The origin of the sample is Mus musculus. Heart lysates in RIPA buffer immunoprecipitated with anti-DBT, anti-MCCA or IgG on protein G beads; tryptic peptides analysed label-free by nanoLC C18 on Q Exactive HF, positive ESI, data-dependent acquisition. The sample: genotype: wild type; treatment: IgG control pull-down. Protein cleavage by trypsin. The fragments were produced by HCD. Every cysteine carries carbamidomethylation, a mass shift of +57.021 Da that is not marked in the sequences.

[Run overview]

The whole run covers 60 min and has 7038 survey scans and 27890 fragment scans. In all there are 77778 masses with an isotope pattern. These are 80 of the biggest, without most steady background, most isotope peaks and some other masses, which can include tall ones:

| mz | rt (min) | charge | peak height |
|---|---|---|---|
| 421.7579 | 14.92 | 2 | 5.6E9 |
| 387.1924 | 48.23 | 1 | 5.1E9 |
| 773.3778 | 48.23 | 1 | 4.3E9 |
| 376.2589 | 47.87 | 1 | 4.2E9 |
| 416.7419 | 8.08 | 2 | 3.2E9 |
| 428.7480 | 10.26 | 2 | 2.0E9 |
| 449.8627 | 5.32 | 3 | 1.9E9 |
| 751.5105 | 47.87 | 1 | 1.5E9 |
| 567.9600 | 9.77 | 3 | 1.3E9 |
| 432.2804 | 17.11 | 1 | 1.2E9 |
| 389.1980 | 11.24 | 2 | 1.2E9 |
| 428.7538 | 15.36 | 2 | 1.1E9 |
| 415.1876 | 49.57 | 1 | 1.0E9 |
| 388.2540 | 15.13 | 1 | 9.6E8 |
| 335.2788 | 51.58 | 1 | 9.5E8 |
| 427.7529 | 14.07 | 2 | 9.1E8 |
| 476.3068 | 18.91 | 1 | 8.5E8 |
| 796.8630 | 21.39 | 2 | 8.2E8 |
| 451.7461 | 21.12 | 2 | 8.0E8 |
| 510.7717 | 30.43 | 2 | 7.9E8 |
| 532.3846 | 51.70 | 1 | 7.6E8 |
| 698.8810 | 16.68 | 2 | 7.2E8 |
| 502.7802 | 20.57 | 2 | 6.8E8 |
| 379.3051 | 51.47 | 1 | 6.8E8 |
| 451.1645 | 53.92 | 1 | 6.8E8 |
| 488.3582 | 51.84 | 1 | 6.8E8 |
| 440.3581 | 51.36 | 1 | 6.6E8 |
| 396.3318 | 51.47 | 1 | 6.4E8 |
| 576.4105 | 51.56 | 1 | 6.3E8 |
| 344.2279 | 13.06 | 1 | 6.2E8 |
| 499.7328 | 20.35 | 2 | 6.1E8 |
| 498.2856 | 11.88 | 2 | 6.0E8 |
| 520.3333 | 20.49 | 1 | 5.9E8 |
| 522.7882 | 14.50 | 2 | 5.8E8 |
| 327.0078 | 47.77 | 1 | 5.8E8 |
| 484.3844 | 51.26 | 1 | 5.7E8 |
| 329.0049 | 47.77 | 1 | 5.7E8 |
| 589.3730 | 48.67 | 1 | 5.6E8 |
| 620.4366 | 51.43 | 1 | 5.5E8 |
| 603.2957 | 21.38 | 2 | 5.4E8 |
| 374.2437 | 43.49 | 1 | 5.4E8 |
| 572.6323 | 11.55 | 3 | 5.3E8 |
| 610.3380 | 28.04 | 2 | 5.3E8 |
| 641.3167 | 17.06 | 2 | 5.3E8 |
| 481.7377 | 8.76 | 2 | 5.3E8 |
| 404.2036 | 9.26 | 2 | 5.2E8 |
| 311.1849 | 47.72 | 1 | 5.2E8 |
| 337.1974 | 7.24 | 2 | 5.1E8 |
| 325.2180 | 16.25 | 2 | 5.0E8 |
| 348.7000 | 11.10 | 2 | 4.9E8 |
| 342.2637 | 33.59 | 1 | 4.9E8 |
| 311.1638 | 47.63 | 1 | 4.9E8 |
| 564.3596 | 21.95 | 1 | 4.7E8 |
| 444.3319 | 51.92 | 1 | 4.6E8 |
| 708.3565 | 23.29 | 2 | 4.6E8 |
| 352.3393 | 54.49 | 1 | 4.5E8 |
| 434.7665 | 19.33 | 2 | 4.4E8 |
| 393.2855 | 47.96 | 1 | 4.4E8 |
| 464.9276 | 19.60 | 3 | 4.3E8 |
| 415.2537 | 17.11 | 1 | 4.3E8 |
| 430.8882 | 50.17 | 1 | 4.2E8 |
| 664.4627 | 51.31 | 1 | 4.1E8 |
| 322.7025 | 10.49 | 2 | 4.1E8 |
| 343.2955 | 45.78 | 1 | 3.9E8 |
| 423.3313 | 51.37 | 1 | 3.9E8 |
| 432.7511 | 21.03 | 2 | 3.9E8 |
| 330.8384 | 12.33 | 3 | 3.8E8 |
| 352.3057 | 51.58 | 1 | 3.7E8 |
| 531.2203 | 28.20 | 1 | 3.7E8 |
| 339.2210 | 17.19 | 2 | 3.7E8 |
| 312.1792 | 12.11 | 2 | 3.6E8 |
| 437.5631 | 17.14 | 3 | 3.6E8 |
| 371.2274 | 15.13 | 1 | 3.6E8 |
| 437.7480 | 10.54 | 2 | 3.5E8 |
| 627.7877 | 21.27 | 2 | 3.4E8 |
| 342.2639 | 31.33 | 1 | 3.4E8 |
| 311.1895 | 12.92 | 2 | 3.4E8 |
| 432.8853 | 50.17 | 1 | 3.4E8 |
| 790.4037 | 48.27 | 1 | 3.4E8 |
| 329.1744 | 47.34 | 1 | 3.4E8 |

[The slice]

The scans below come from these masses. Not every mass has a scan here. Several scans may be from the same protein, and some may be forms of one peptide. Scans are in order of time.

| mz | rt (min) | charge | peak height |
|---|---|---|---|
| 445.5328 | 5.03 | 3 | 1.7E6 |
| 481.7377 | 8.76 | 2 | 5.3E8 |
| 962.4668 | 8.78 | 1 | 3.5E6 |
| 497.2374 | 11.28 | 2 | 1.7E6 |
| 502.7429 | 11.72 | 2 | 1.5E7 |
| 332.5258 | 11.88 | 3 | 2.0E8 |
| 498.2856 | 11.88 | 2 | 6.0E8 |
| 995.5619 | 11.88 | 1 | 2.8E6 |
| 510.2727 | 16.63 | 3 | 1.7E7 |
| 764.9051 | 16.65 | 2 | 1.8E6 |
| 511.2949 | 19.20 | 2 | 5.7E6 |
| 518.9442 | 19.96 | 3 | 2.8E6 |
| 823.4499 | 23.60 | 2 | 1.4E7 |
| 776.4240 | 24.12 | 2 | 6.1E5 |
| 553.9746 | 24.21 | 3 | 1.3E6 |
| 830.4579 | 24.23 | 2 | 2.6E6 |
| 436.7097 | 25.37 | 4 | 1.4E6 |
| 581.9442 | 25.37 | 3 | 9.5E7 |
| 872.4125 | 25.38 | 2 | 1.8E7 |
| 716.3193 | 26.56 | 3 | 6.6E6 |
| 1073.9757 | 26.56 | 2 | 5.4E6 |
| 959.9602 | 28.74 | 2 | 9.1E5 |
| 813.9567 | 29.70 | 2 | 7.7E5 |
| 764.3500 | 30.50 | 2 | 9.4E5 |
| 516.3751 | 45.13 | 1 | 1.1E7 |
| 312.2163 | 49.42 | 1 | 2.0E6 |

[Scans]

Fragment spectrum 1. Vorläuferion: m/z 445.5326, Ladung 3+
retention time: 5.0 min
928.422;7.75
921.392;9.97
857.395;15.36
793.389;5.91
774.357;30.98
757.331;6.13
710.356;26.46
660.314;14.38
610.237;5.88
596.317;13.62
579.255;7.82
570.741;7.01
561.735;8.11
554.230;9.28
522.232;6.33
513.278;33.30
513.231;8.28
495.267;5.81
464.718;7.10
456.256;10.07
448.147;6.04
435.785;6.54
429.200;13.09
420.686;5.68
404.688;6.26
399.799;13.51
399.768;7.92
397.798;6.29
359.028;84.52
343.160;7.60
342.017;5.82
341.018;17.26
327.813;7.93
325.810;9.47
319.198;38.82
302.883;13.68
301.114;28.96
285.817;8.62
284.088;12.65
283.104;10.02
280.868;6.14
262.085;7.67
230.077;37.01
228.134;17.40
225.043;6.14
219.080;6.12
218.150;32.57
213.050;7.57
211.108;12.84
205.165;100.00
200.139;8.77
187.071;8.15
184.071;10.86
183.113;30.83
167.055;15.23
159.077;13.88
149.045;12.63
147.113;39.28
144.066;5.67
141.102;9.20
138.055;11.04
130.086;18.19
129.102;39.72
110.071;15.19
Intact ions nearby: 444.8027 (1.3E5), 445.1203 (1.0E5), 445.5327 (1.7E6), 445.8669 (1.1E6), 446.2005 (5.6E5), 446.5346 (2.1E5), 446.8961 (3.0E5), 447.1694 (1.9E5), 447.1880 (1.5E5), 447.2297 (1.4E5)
Candidates, best first:
1. INDAM[Oxidation]NM[Oxidation]GHTAK	99%
From: Ubiquinone biosynthesis protein COQ9, mitochondrial (Coq9, Q8K1Z0)
Fragment matches:
  129.10 y1-H2O
  147.11 y1
  319.20 y3
  513.28 y5
  218.15 y2
  774.36 y7
  301.11 NDA internal
  710.36 y7-CH4SO
  130.09 y1-NH3
  228.13 b2
  857.40 y8-CH4SO
  110.07 immonium H
  660.31 y6
  596.32 y6-CH4SO
  211.11 b2-NH3
  456.26 y4
  921.39 y8
  554.23 y10 2+
  200.14 a2
  343.16 b3
  522.23 y10-CH4SO 2+
  757.33 y7-NH3
  448.15 NDAM[Oxidation] internal
  495.27 y5-H2O

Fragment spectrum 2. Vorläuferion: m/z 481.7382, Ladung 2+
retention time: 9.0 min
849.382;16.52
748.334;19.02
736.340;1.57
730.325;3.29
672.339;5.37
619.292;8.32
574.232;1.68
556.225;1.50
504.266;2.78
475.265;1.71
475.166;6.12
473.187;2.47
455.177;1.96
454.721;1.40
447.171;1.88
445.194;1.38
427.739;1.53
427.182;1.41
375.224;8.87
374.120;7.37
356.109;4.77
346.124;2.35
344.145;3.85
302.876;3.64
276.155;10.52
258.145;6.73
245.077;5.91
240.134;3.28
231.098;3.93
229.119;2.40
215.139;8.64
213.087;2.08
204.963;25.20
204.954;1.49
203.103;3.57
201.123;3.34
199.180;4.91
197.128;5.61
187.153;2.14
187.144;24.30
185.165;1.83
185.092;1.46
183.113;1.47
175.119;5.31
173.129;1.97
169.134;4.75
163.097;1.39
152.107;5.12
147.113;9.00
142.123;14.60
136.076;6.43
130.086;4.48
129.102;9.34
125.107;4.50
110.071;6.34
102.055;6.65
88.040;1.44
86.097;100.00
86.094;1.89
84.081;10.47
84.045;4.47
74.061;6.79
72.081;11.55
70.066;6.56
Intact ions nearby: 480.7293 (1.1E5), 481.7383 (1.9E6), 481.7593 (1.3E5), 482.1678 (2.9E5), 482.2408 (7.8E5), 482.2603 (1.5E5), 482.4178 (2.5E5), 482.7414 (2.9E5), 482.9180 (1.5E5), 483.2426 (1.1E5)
Candidates, best first:
1. LTEDEVEK	99%
From: Myosin light chain 3 (Myl3, P09542)
Fragment matches:
  86.10 immonium L/I
  187.14 a2
  748.33 y6
  849.38 y7
  72.08 immonium V
  276.16 y2
  84.08 immonium K-NH3
  129.10 y1-H2O
  147.11 y1
  375.22 y3
  215.14 b2
  619.29 y5
  374.12 EDE internal
  74.06 immonium T
  258.15 y2-H2O
  102.06 immonium E
  475.17 TEDE internal
  245.08 ED internal
  197.13 b2-H2O
  356.11 EDE-H2O internal
  130.09 y1-NH3
  84.05 immonium E-H2O
  231.10 TE internal
  344.15 DEV internal
  203.10 TE-CO internal
  201.12 EV-CO internal
  730.33 y6-H2O
  504.27 y4
  473.19 EDEV internal
  229.12 EV internal
  346.12 TED internal
  213.09 TE-H2O internal
  88.04 immonium D

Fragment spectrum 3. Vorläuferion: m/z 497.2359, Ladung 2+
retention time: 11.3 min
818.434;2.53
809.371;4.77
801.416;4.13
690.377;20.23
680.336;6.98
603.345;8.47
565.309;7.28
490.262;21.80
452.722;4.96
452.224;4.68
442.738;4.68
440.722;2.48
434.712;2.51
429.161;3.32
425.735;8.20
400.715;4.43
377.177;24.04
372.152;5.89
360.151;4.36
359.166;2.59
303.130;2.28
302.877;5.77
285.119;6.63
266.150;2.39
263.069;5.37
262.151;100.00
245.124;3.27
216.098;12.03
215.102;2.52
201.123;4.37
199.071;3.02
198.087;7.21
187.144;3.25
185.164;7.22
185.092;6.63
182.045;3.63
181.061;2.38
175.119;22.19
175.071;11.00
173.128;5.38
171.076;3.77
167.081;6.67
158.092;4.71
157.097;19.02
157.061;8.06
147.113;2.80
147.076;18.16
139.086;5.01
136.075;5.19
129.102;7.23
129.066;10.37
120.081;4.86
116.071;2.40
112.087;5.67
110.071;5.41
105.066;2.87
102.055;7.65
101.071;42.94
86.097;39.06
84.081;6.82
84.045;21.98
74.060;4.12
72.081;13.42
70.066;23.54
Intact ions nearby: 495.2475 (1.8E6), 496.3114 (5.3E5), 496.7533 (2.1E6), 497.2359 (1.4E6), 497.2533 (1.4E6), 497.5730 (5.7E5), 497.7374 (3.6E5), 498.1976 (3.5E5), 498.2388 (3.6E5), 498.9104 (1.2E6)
Candidates, best first:
1. [Delta:H(2)C(2)]-ASEDIYNR	70%
From: ScFv 6H8 protein (scFv 6H8, Q7TQM2), if the peptide is right
Fragment matches:
  86.10 immonium L/I
  70.07 a1
  175.12 y1
  84.05 immonium E-H2O
  157.10 a2
  102.06 immonium E
  565.31 y4
  680.34 y5
  167.08 b2-H2O
  185.09 b2
  112.09 immonium R-NH3
  136.08 immonium Y
  809.37 y6
  158.09 y1-NH3
  452.22 y3
  429.16 b4

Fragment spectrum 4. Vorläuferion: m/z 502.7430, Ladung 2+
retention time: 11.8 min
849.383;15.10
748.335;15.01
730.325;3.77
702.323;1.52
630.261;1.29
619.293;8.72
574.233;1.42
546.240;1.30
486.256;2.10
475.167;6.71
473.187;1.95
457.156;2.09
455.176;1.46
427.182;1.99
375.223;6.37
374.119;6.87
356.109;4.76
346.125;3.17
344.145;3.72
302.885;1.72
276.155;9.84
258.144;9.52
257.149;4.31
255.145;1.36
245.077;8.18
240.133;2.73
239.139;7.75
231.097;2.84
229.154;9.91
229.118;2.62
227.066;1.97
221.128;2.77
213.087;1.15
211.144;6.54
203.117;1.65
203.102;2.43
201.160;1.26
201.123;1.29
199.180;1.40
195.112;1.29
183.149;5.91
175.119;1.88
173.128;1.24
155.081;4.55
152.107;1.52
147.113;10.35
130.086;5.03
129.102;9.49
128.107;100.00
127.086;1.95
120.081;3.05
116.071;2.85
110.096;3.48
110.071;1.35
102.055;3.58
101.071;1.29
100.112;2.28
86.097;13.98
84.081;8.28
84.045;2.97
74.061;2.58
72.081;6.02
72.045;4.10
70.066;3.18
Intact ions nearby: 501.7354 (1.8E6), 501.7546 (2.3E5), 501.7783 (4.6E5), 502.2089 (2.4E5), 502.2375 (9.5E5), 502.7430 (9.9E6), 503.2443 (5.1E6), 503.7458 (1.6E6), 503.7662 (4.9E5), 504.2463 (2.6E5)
Compared with scan 2, the neutral mass is about 42.01 Da heavier. The peaks in common include that scan's y1, y2, y3, y5, y6 and y7. Moved by the same mass: scan 2's b2 to 257.15.
Candidates, best first:
1. [Acetyl]-LTEDEVEK	85%
From: Myosin light chain 3 (Myl3, P09542)
Fragment matches:
  128.11 a1
  849.38 y7
  748.34 y6
  86.10 immonium L/I
  147.11 y1
  229.15 a2
  276.16 y2
  258.14 y2-H2O
  129.10 y1-H2O
  619.29 y5
  84.08 immonium K-NH3
  245.08 ED internal
  239.14 b2-H2O
  374.12 EDE internal
  475.17 TEDE internal
  375.22 y3
  72.08 immonium V
  130.09 y1-NH3
  356.11 EDE-H2O internal
  257.15 b2
  730.33 y6-H2O
  344.15 DEV internal
  102.06 immonium E
  346.13 TED internal
  84.05 immonium E-H2O
  231.10 TE internal
  229.12 EV internal
  74.06 immonium T
  203.10 TE-CO internal
  486.26 y4-H2O
  227.07 ED-H2O internal
  473.19 EDEV internal
  201.12 EV-CO internal
  630.26 b5
  213.09 TE-H2O internal

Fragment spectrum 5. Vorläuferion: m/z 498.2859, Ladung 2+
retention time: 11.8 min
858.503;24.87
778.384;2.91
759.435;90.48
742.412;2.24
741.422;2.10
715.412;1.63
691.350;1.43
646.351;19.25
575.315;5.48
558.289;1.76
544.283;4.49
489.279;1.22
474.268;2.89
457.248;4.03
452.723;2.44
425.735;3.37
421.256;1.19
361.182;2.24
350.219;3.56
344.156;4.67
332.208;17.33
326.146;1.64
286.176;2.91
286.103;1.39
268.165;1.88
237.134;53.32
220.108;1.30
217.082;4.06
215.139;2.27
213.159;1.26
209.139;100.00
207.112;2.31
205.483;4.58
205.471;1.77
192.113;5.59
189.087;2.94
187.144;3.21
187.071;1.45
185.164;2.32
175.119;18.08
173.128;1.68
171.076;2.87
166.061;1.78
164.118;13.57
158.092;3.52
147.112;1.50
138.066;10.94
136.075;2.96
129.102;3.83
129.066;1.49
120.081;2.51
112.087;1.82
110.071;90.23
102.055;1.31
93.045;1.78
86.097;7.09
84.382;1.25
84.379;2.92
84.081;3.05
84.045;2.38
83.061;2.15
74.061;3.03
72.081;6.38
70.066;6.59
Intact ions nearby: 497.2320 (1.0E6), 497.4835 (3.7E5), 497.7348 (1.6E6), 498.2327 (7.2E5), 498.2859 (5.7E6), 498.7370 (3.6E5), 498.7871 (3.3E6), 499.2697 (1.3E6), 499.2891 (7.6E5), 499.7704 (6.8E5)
Candidates, best first:
1. HVLATLGER	99%
From: Myosin light chain 3 (Myl3, P09542)
Fragment matches:
  209.14 a2
  759.44 y7
  110.07 immonium H
  237.13 b2
  858.50 y8
  646.35 y6
  175.12 y1
  332.21 b3-H2O
  86.10 immonium L/I
  72.08 immonium V
  575.32 y5
  344.16 y3-NH3
  350.22 b3
  158.09 y1-NH3
  187.14 TL-CO internal
  74.06 immonium T
  286.18 LAT internal
  474.27 y4
  84.05 immonium E-H2O
  185.16 VL-CO internal
  215.14 TL internal
  361.18 y3
  742.41 y7-NH3
  741.42 y7-H2O
  268.17 LAT-H2O internal
  112.09 immonium R-NH3
  558.29 y5-NH3
  187.07 GE internal
  102.06 immonium E
  213.16 VL internal
  489.28 precursor-H2O 2+
  421.26 b4

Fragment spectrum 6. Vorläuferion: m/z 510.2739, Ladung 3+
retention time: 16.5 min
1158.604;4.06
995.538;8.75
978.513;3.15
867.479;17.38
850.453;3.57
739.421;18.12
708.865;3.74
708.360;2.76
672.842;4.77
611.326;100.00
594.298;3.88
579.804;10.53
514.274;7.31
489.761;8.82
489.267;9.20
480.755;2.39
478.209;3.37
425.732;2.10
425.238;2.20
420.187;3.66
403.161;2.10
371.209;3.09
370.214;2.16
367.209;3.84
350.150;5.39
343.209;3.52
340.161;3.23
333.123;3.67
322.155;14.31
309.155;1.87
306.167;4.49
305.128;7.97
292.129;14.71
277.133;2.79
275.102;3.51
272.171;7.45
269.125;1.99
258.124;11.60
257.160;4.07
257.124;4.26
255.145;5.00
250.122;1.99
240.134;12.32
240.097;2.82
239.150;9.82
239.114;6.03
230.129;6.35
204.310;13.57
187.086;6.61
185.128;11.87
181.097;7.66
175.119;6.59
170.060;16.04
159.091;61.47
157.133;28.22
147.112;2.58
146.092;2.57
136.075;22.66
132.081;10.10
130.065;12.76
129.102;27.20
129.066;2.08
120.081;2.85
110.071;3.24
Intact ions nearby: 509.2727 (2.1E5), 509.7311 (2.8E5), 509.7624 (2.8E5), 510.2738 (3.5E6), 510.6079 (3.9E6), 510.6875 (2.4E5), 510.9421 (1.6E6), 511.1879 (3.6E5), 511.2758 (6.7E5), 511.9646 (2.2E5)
Candidates, best first:
1. LAWYQQKPGNAPR	99%
From: ScFv 6H8 protein (scFv 6H8, Q7TQM2)
Fragment matches:
  611.33 y6
  159.09 immonium W
  157.13 a2
  136.08 immonium Y
  739.42 y7
  867.48 y8
  292.13 YQ internal
  322.16 WY-CO internal
  185.13 b2
  258.12 AW internal
  579.80 y10 2+
  489.76 y9-NH3 2+
  995.54 y9
  272.17 y2
  514.27 y5
  175.12 y1
  230.13 AW-CO internal
  350.15 WY internal
  255.15 y2-NH3
  672.84 y11 2+
  306.17 y6 2+
  257.12 QQ internal
  257.16 QK internal
  1158.60 y10
  594.30 y6-NH3
  708.87 y12 2+ isotope
  420.19 YQQ internal
  850.45 y8-NH3
  343.21 y3
  478.21 WYQ internal
  340.16 PGNA internal
  978.51 y9-NH3
  371.21 b3
  708.36 y12 2+
  370.21 y7 2+
  425.73 y8-NH3 2+
  269.13 PGN internal

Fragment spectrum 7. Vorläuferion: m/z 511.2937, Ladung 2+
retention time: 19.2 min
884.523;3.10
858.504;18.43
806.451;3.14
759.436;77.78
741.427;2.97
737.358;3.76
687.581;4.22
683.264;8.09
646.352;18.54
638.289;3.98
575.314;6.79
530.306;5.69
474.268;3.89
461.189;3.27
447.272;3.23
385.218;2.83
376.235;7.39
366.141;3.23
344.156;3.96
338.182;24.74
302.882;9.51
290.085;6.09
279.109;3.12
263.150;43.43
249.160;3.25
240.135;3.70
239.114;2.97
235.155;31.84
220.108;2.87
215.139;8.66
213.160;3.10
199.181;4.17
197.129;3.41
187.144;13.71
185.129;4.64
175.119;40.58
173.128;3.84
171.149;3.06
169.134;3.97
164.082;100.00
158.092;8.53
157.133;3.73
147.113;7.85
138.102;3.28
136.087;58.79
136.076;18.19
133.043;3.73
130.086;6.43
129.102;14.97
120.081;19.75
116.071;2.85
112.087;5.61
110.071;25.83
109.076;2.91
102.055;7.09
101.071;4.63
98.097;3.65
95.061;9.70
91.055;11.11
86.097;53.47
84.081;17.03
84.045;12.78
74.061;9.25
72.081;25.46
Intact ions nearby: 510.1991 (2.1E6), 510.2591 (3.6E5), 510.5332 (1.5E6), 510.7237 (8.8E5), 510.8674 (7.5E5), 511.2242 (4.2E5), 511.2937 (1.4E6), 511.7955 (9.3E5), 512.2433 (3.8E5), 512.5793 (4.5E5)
Compared with scan 5, this peptide measures about 26.02 Da heavier. Recurring here: that scan's y1, y4, y5, y6, y7 and y8. Shifted by that mass: that scan's b2 to 263.15, b3 to 376.24, b4 to 447.27.
Candidates, best first:
1. [Delta:H(2)C(2)]-HVLATLGER	85%
From: Myosin light chain 3 (Myl3, P09542)
Fragment matches:
  164.08 b1
  759.44 y7
  136.09 a1
  86.10 immonium L/I
  263.15 b2
  175.12 y1
  235.16 a2
  110.07 immonium H
  72.08 immonium V
  646.35 y6
  858.50 y8
  187.14 TL-CO internal
  84.05 immonium E-H2O
  74.06 immonium T
  215.14 TL internal
  158.09 y1-NH3
  376.24 b3
  102.06 immonium E
  575.31 y5
  530.31 b5-H2O
  112.09 immonium R-NH3
  185.13 LA internal
  344.16 y3-NH3
  474.27 y4
  157.13 LA-CO internal
  197.13 TL-H2O internal
  447.27 b4
  213.16 VL internal
  741.43 y7-H2O

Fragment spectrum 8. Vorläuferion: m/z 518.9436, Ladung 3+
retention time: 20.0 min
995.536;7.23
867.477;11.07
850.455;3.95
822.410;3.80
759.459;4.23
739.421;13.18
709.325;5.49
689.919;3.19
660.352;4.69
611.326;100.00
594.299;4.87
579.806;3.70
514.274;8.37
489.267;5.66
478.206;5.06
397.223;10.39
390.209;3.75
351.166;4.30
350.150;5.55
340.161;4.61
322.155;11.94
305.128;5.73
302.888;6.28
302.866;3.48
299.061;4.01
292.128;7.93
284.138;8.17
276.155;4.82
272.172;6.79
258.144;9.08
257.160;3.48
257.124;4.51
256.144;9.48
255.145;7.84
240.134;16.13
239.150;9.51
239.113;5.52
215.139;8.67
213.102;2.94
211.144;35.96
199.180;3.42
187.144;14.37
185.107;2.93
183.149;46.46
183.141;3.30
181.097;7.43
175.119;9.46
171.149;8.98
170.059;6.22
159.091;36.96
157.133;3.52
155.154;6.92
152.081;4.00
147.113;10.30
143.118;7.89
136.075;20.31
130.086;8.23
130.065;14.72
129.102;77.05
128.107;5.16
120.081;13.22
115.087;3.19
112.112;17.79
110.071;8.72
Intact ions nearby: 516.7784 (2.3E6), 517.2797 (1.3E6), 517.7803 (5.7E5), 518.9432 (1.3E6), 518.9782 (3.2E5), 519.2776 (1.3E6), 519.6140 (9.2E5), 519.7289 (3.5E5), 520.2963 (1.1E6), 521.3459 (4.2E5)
Against scan 6, the neutral mass is about 26.01 Da heavier. The peaks in common include that scan's y1, y2, y5, y6, y7, y8, y9 and y10 2+. Shifted by that mass: that scan's b2 to 211.14, b3 to 397.22.
Candidates, best first:
1. [Delta:H(2)C(2)]-LAWYQQKPGNAPR	85%
From: ScFv 6H8 protein (scFv 6H8, Q7TQM2)
Fragment matches:
  611.33 y6
  183.15 a2
  159.09 immonium W
  211.14 b2
  136.08 immonium Y
  112.11 a1
  739.42 y7
  322.16 WY-CO internal
  867.48 y8
  397.22 b3
  175.12 y1
  514.27 y5
  292.13 YQ internal
  255.15 y2-NH3
  995.54 y9
  272.17 y2
  350.15 WY internal
  478.21 WYQ internal
  594.30 y6-NH3
  340.16 PGNA internal
  257.12 QQ internal
  850.46 y8-NH3
  579.81 y10 2+
  257.16 QK internal

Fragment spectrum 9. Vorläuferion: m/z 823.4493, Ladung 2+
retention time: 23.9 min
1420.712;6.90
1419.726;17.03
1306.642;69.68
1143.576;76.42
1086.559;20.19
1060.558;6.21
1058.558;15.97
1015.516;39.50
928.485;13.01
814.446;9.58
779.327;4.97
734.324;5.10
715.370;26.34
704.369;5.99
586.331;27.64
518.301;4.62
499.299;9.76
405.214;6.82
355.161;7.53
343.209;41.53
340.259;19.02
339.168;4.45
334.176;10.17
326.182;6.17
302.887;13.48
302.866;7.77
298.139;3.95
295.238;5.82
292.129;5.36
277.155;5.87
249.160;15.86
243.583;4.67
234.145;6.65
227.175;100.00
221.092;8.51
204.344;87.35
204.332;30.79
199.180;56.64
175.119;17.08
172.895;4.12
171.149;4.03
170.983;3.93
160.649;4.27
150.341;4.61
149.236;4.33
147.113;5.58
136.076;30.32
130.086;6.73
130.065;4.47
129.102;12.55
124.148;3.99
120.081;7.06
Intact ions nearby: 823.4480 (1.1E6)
Candidates, best first:
1. LLIYGASNVESGVPAR	75%
Fragment matches:
  227.18 b2
  1143.58 y12
  1306.64 y13
  199.18 a2
  343.21 y3
  1015.52 y10
  136.08 immonium Y
  586.33 y6
  715.37 y7
  1086.56 y11
  340.26 b3
  175.12 y1
  1419.73 y14
  249.16 IY-CO internal
  928.49 y9
  334.18 IYG internal
  499.30 y5
  814.45 y8
  221.09 YG internal
  405.21 IYGA internal
  1060.56 b10
  326.18 y3-NH3
  277.16 IY internal
  292.13 YGA internal

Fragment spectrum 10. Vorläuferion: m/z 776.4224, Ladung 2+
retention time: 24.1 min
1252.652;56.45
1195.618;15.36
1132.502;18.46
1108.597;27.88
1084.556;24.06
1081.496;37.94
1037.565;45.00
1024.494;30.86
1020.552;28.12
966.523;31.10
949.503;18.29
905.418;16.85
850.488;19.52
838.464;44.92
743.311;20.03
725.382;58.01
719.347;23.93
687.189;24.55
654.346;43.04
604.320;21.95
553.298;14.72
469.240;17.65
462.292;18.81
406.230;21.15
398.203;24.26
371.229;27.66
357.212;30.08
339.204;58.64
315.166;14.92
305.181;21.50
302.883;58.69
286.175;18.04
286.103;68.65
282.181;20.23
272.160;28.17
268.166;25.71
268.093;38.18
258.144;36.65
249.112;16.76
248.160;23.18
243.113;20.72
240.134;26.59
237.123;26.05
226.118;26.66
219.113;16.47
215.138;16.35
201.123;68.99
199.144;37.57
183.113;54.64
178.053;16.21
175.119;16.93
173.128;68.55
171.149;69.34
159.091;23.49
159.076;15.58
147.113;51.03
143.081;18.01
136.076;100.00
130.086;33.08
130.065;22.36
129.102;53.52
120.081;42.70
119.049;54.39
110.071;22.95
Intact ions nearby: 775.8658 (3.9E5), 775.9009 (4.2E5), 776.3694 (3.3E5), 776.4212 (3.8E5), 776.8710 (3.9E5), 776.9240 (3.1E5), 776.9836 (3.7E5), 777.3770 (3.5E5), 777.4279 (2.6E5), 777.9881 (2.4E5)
Candidates, best first:
1. VTVGSAAQLATFTSAK	99%
From: Solute carrier family 25 member 34 (Slc25a34, A2ADF7)
Fragment matches:
  201.12 b2
  173.13 a2
  339.20 b4-H2O
  725.38 y7
  1252.65 y13
  183.11 b2-H2O
  129.10 y1-H2O
  147.11 y1
  1037.57 y10
  838.46 y8
  654.35 y6
  120.08 immonium F
  258.14 TVG internal
  130.09 y1-NH3
  966.52 y9
  357.21 b4
  1108.60 y11
  240.13 TVG-H2O internal
  268.17 LAT-H2O internal
  305.18 y3
  406.23 y4
  282.18 b3-H2O
  949.50 y9-NH3
  286.18 LAT internal
  143.08 AA internal
  159.08 SA internal
  315.17 VGSA internal
  553.30 y5

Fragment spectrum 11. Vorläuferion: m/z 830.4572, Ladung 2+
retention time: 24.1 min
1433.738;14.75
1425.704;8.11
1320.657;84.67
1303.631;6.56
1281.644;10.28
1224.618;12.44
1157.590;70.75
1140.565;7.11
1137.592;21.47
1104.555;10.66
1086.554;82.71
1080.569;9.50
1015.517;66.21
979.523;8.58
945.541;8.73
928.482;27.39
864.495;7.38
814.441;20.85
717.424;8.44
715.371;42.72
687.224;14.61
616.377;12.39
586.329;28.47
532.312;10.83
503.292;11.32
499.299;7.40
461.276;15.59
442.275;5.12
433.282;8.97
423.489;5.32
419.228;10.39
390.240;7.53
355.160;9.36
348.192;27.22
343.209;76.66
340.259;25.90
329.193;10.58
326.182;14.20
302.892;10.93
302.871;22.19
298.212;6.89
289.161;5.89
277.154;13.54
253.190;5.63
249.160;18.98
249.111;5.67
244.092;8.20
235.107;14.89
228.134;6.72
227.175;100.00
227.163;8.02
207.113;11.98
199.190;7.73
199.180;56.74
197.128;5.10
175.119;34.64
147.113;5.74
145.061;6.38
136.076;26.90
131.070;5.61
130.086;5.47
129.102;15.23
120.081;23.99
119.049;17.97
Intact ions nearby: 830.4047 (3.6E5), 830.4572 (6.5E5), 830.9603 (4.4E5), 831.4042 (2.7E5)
Candidates, best first:
1. LLIYAASNVESGVPAR	99%
From: Anti-myosin immunoglobulin light chain variable region (Q9JL80)
Fragment matches:
  227.18 b2
  1320.66 y13
  1086.55 y11
  343.21 y3
  1157.59 y12
  1015.52 y10
  199.18 a2
  715.37 y7
  175.12 y1
  586.33 y6
  928.48 y9
  348.19 IYA internal
  136.08 immonium Y
  340.26 b3
  814.44 y8
  249.16 IY-CO internal
  461.28 LIYA internal
  235.11 YA internal
  1433.74 y14
  326.18 y3-NH3
  277.15 IY internal
  207.11 YA-CO internal
  419.23 IYAA internal
  945.54 b9
  390.24 LIY internal
  499.30 y5
  1140.57 y12-NH3
  1303.63 y13-NH3
  145.06 SG internal
  442.28 y4
  197.13 VP internal

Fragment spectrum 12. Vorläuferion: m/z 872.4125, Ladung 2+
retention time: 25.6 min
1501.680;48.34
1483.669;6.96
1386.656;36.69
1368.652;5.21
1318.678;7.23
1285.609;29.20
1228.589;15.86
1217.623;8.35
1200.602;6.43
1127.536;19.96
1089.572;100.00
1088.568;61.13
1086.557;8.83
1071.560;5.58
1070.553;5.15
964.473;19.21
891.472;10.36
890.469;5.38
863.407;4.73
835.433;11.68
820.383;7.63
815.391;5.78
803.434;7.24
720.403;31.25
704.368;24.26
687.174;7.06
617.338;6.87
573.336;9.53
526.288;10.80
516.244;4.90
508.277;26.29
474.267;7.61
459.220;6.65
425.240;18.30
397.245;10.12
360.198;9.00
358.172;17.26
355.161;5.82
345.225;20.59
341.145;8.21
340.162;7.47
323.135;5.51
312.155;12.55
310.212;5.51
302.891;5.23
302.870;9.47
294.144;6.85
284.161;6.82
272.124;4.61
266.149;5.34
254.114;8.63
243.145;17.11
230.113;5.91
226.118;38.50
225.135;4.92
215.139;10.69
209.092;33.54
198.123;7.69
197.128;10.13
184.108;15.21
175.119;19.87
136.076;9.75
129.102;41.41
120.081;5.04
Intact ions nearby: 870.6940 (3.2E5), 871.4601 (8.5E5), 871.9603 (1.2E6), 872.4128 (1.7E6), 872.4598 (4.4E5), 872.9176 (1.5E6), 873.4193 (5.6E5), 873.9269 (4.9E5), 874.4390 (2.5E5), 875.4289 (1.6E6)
Candidates, best first:
1. NKDTGTYEDFVEGLR	99%
From: Myosin light chain 3 (Myl3, P09542)
Fragment matches:
  1501.68 y13
  226.12 b2-NH3
  1386.66 y12
  720.40 y6
  1285.61 y11
  345.23 y3
  1127.54 y9
  175.12 y1
  964.47 y8
  358.17 b3
  243.15 b2
  1228.59 y10
  835.43 y7
  136.08 immonium Y
  573.34 y5
  341.15 b3-NH3
  474.27 y4
  340.16 b3-H2O
  1483.67 y13-H2O
  459.22 b4
  815.39 y14 2+
  1368.65 y12-H2O
  120.08 immonium F
  225.14 b2-H2O
  516.24 b5
  863.41 precursor-H2O 2+

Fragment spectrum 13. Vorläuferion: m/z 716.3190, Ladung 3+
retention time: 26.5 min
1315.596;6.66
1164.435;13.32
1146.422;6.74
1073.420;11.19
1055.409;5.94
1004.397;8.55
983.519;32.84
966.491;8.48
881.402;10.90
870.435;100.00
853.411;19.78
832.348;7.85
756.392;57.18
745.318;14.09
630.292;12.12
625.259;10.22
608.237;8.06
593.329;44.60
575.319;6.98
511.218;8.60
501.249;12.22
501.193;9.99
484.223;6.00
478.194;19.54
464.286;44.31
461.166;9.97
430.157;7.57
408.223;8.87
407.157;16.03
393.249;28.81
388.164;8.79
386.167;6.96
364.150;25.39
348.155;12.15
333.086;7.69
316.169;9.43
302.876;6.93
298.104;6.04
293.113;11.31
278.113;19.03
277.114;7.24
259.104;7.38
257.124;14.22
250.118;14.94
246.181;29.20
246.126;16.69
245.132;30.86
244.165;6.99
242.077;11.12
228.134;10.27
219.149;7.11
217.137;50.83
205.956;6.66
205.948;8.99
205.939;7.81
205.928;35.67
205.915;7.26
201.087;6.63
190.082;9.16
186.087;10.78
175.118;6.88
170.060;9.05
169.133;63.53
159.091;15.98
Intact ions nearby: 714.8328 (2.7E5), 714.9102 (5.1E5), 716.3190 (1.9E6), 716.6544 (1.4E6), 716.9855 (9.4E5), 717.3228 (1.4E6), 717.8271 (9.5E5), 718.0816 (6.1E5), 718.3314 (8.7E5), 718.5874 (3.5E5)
Candidates, best first:
1. LMAGQEDSN[Deamidated]GCINYEAFVK	98%
From: Myosin light chain 3 (Myl3, P09542)
Fragment matches:
  870.44 y7
  756.39 y6
  217.14 a2
  593.33 y5
  464.29 y4
  983.52 y8
  245.13 b2
  246.18 y2
  393.25 y3
  364.15 YEA internal
  853.41 y7-NH3
  478.19 NYEA internal
  278.11 NY internal
  407.16 NYE internal
  250.12 NY-CO internal
  257.12 AGQ internal
  745.32 b7
  1164.44 b11
  501.25 b5
  348.16 EAF internal
  630.29 b6
  293.11 YE internal
  186.09 GQ internal
  228.13 IN internal
  316.17 b3
  388.16 CIN internal
  511.22 YEAF internal
  1004.40 b10
  966.49 y8-NH3
  832.35 b8
  333.09 N[Deamidated]GC internal
  430.16 GQED internal
  575.32 y5-H2O
  386.17 AGQE internal
  1146.42 b11-H2O
  1315.60 y11
  201.09 EA internal
  484.22 b5-NH3

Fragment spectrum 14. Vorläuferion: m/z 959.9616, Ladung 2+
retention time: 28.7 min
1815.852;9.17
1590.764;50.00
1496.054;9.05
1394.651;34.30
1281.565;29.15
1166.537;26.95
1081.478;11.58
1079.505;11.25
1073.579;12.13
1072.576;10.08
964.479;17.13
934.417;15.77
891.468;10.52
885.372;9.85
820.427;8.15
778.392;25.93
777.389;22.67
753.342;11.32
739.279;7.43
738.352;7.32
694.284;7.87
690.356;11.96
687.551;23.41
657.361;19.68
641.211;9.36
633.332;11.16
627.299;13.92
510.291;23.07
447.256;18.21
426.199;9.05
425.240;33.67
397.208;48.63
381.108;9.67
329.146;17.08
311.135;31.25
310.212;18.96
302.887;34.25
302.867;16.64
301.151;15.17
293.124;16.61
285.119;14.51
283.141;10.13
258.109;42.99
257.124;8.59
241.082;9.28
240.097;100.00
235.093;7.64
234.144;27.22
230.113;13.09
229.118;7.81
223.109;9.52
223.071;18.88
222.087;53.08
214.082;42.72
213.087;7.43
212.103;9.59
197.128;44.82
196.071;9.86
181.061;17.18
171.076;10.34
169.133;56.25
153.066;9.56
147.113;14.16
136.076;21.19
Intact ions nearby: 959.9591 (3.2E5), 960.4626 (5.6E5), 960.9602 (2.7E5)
Candidates, best first:
1. LVSFDQEDSCQVLYSK via the M+1 peak	75%
From: 1-phosphatidylinositol 4,5-bisphosphate phosphodiesterase eta-1 (Plch1, Q4KWH5), if the peptide is right
Fragment matches:
  397.21 y3
  234.14 y2
  510.29 y4
  136.08 immonium Y
  447.26 b4
  934.42 b8
  147.11 y1

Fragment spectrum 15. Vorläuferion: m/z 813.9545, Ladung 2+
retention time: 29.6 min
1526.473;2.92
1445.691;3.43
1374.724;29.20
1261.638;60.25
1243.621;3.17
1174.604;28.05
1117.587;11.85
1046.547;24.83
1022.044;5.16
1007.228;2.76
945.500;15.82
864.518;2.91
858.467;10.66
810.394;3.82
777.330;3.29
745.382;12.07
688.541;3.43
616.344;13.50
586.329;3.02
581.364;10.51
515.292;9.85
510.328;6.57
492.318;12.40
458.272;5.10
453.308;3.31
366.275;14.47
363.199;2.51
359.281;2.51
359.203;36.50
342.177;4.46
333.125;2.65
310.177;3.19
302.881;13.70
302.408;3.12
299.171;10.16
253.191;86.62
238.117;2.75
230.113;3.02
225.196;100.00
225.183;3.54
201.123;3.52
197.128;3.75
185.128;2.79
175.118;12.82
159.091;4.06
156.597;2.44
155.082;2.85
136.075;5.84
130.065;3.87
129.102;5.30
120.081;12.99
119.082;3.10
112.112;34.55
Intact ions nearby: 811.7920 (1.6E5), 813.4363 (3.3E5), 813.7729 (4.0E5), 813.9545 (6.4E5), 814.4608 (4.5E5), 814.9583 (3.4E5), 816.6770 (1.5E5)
Candidates, best first:
1. [Delta:H(2)C(2)]-LLISGATSLETGVPSR	85%
From: ScFv 6H8 protein (scFv 6H8, Q7TQM2)
Fragment matches:
  225.20 a2
  253.19 b2
  1261.64 y13
  359.20 y3
  112.11 a1
  1374.72 y14
  1174.60 y12
  1046.55 y10
  945.50 y9
  366.28 b3
  616.34 y6
  175.12 y1
  492.32 b5-H2O
  745.38 y7
  1117.59 y11
  858.47 y8
  581.36 b6
  515.29 y5
  510.33 b5
  458.27 y4
  342.18 y3-NH3
  197.13 VP internal
  201.12 IS internal
  453.31 b4
  1243.62 y13-H2O
  230.11 GAT internal
  864.52 b9-H2O

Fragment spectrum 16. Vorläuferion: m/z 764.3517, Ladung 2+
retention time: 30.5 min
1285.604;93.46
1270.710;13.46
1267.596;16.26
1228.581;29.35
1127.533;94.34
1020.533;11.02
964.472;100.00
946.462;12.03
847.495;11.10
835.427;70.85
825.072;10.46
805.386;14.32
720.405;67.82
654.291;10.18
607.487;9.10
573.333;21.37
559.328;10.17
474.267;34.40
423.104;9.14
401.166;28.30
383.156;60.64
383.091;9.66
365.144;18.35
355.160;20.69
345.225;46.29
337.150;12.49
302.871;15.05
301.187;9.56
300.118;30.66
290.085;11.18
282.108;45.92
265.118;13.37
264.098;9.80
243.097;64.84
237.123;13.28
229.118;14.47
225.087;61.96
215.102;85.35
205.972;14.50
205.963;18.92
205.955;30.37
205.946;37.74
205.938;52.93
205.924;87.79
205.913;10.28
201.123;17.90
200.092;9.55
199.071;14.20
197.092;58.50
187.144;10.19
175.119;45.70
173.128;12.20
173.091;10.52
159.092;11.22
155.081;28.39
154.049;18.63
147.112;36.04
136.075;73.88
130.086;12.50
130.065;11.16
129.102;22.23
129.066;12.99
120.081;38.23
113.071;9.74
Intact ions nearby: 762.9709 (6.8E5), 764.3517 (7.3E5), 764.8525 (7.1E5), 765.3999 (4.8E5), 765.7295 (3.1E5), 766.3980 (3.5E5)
Against scan 12, the neutral mass is about 216.12 Da lighter. Recurring here: that scan's y4, y5, y6, y7, y8, y9, y10 and y11. Moved by the same mass: that scan's b4 to 243.10 (b2 here), b5 to 300.12 (b3 here).
Candidates, best first:
1. [Delta:H(2)C(2)]-DTGTYEDFVEGLR	90%
From: Myosin light chain 3 (Myl3, P09542)
Fragment matches:
  964.47 y8
  1127.53 y9
  1285.60 y11
  215.10 a2
  136.08 immonium Y
  835.43 y7
  720.41 y6
  243.10 b2
  225.09 b2-H2O
  383.16 b4-H2O
  345.23 y3
  282.11 b3-H2O
  175.12 y1
  120.08 immonium F
  474.27 y4
  300.12 b3
  1228.58 y10
  401.17 b4
  573.33 y5
  201.12 VE-CO internal
  1267.60 y11-H2O
  229.12 VE internal
  265.12 TY internal
  237.12 TY-CO internal
  946.46 y8-H2O

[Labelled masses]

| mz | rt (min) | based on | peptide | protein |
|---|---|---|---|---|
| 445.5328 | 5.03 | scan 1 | INDAM[Oxidation]NM[Oxidation]GHTAK | Coq9 |
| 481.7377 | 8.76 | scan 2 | LTEDEVEK | Myl3 |
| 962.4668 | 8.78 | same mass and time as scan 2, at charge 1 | LTEDEVEK | Myl3 |
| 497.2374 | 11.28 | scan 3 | [Delta:H(2)C(2)]-ASEDIYNR (uncertain) | scFv 6H8, if the peptide is right |
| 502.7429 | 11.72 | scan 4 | [Acetyl]-LTEDEVEK | Myl3 |
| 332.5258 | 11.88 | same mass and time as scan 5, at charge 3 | HVLATLGER | Myl3 |
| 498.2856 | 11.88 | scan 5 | HVLATLGER | Myl3 |
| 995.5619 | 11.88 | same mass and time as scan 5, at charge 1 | HVLATLGER | Myl3 |
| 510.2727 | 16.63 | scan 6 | LAWYQQKPGNAPR | scFv 6H8 |
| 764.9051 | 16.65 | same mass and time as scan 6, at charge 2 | LAWYQQKPGNAPR | scFv 6H8 |
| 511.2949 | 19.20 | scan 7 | [Delta:H(2)C(2)]-HVLATLGER | Myl3 |
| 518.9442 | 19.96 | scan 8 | [Delta:H(2)C(2)]-LAWYQQKPGNAPR | scFv 6H8 |
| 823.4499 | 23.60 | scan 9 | LLIYGASNVESGVPAR (uncertain) | - |
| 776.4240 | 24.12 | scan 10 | VTVGSAAQLATFTSAK | Slc25a34 |
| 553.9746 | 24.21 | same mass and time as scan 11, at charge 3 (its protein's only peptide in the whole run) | LLIYAASNVESGVPAR | Anti-myosin immunoglobulin light chain variable region (Q9JL80) (rests on one peptide) |
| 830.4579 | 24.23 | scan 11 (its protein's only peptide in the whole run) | LLIYAASNVESGVPAR | Anti-myosin immunoglobulin light chain variable region (Q9JL80) (rests on one peptide) |
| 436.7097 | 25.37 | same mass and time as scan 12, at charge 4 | NKDTGTYEDFVEGLR | Myl3 |
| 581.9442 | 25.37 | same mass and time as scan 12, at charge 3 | NKDTGTYEDFVEGLR | Myl3 |
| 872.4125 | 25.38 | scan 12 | NKDTGTYEDFVEGLR | Myl3 |
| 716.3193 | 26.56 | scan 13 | LMAGQEDSN[Deamidated]GCINYEAFVK | Myl3 |
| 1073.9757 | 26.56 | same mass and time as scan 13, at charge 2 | LMAGQEDSN[Deamidated]GCINYEAFVK | Myl3 |
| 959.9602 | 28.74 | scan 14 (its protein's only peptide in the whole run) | LVSFDQEDSCQVLYSK via the M+1 peak (uncertain) | Plch1, if the peptide is right (rests on one peptide) |
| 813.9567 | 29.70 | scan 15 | [Delta:H(2)C(2)]-LLISGATSLETGVPSR | scFv 6H8 |
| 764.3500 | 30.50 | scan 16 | [Delta:H(2)C(2)]-DTGTYEDFVEGLR | Myl3 |
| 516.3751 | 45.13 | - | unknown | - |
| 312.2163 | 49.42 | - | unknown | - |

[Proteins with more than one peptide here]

- Scans 2, 4, 5, 7, 12, 13 and 16: 5 peptides of Myosin light chain 3 (Myl3, P09542). These scans cover residues 133-147 and 164-199 of its 204 residues.
- Scans 6, 8 and 15: 2 peptides of ScFv 6H8 protein (scFv 6H8, Q7TQM2). These scans cover residues 164-192 of its 243 residues. Scan 3 may belong here too.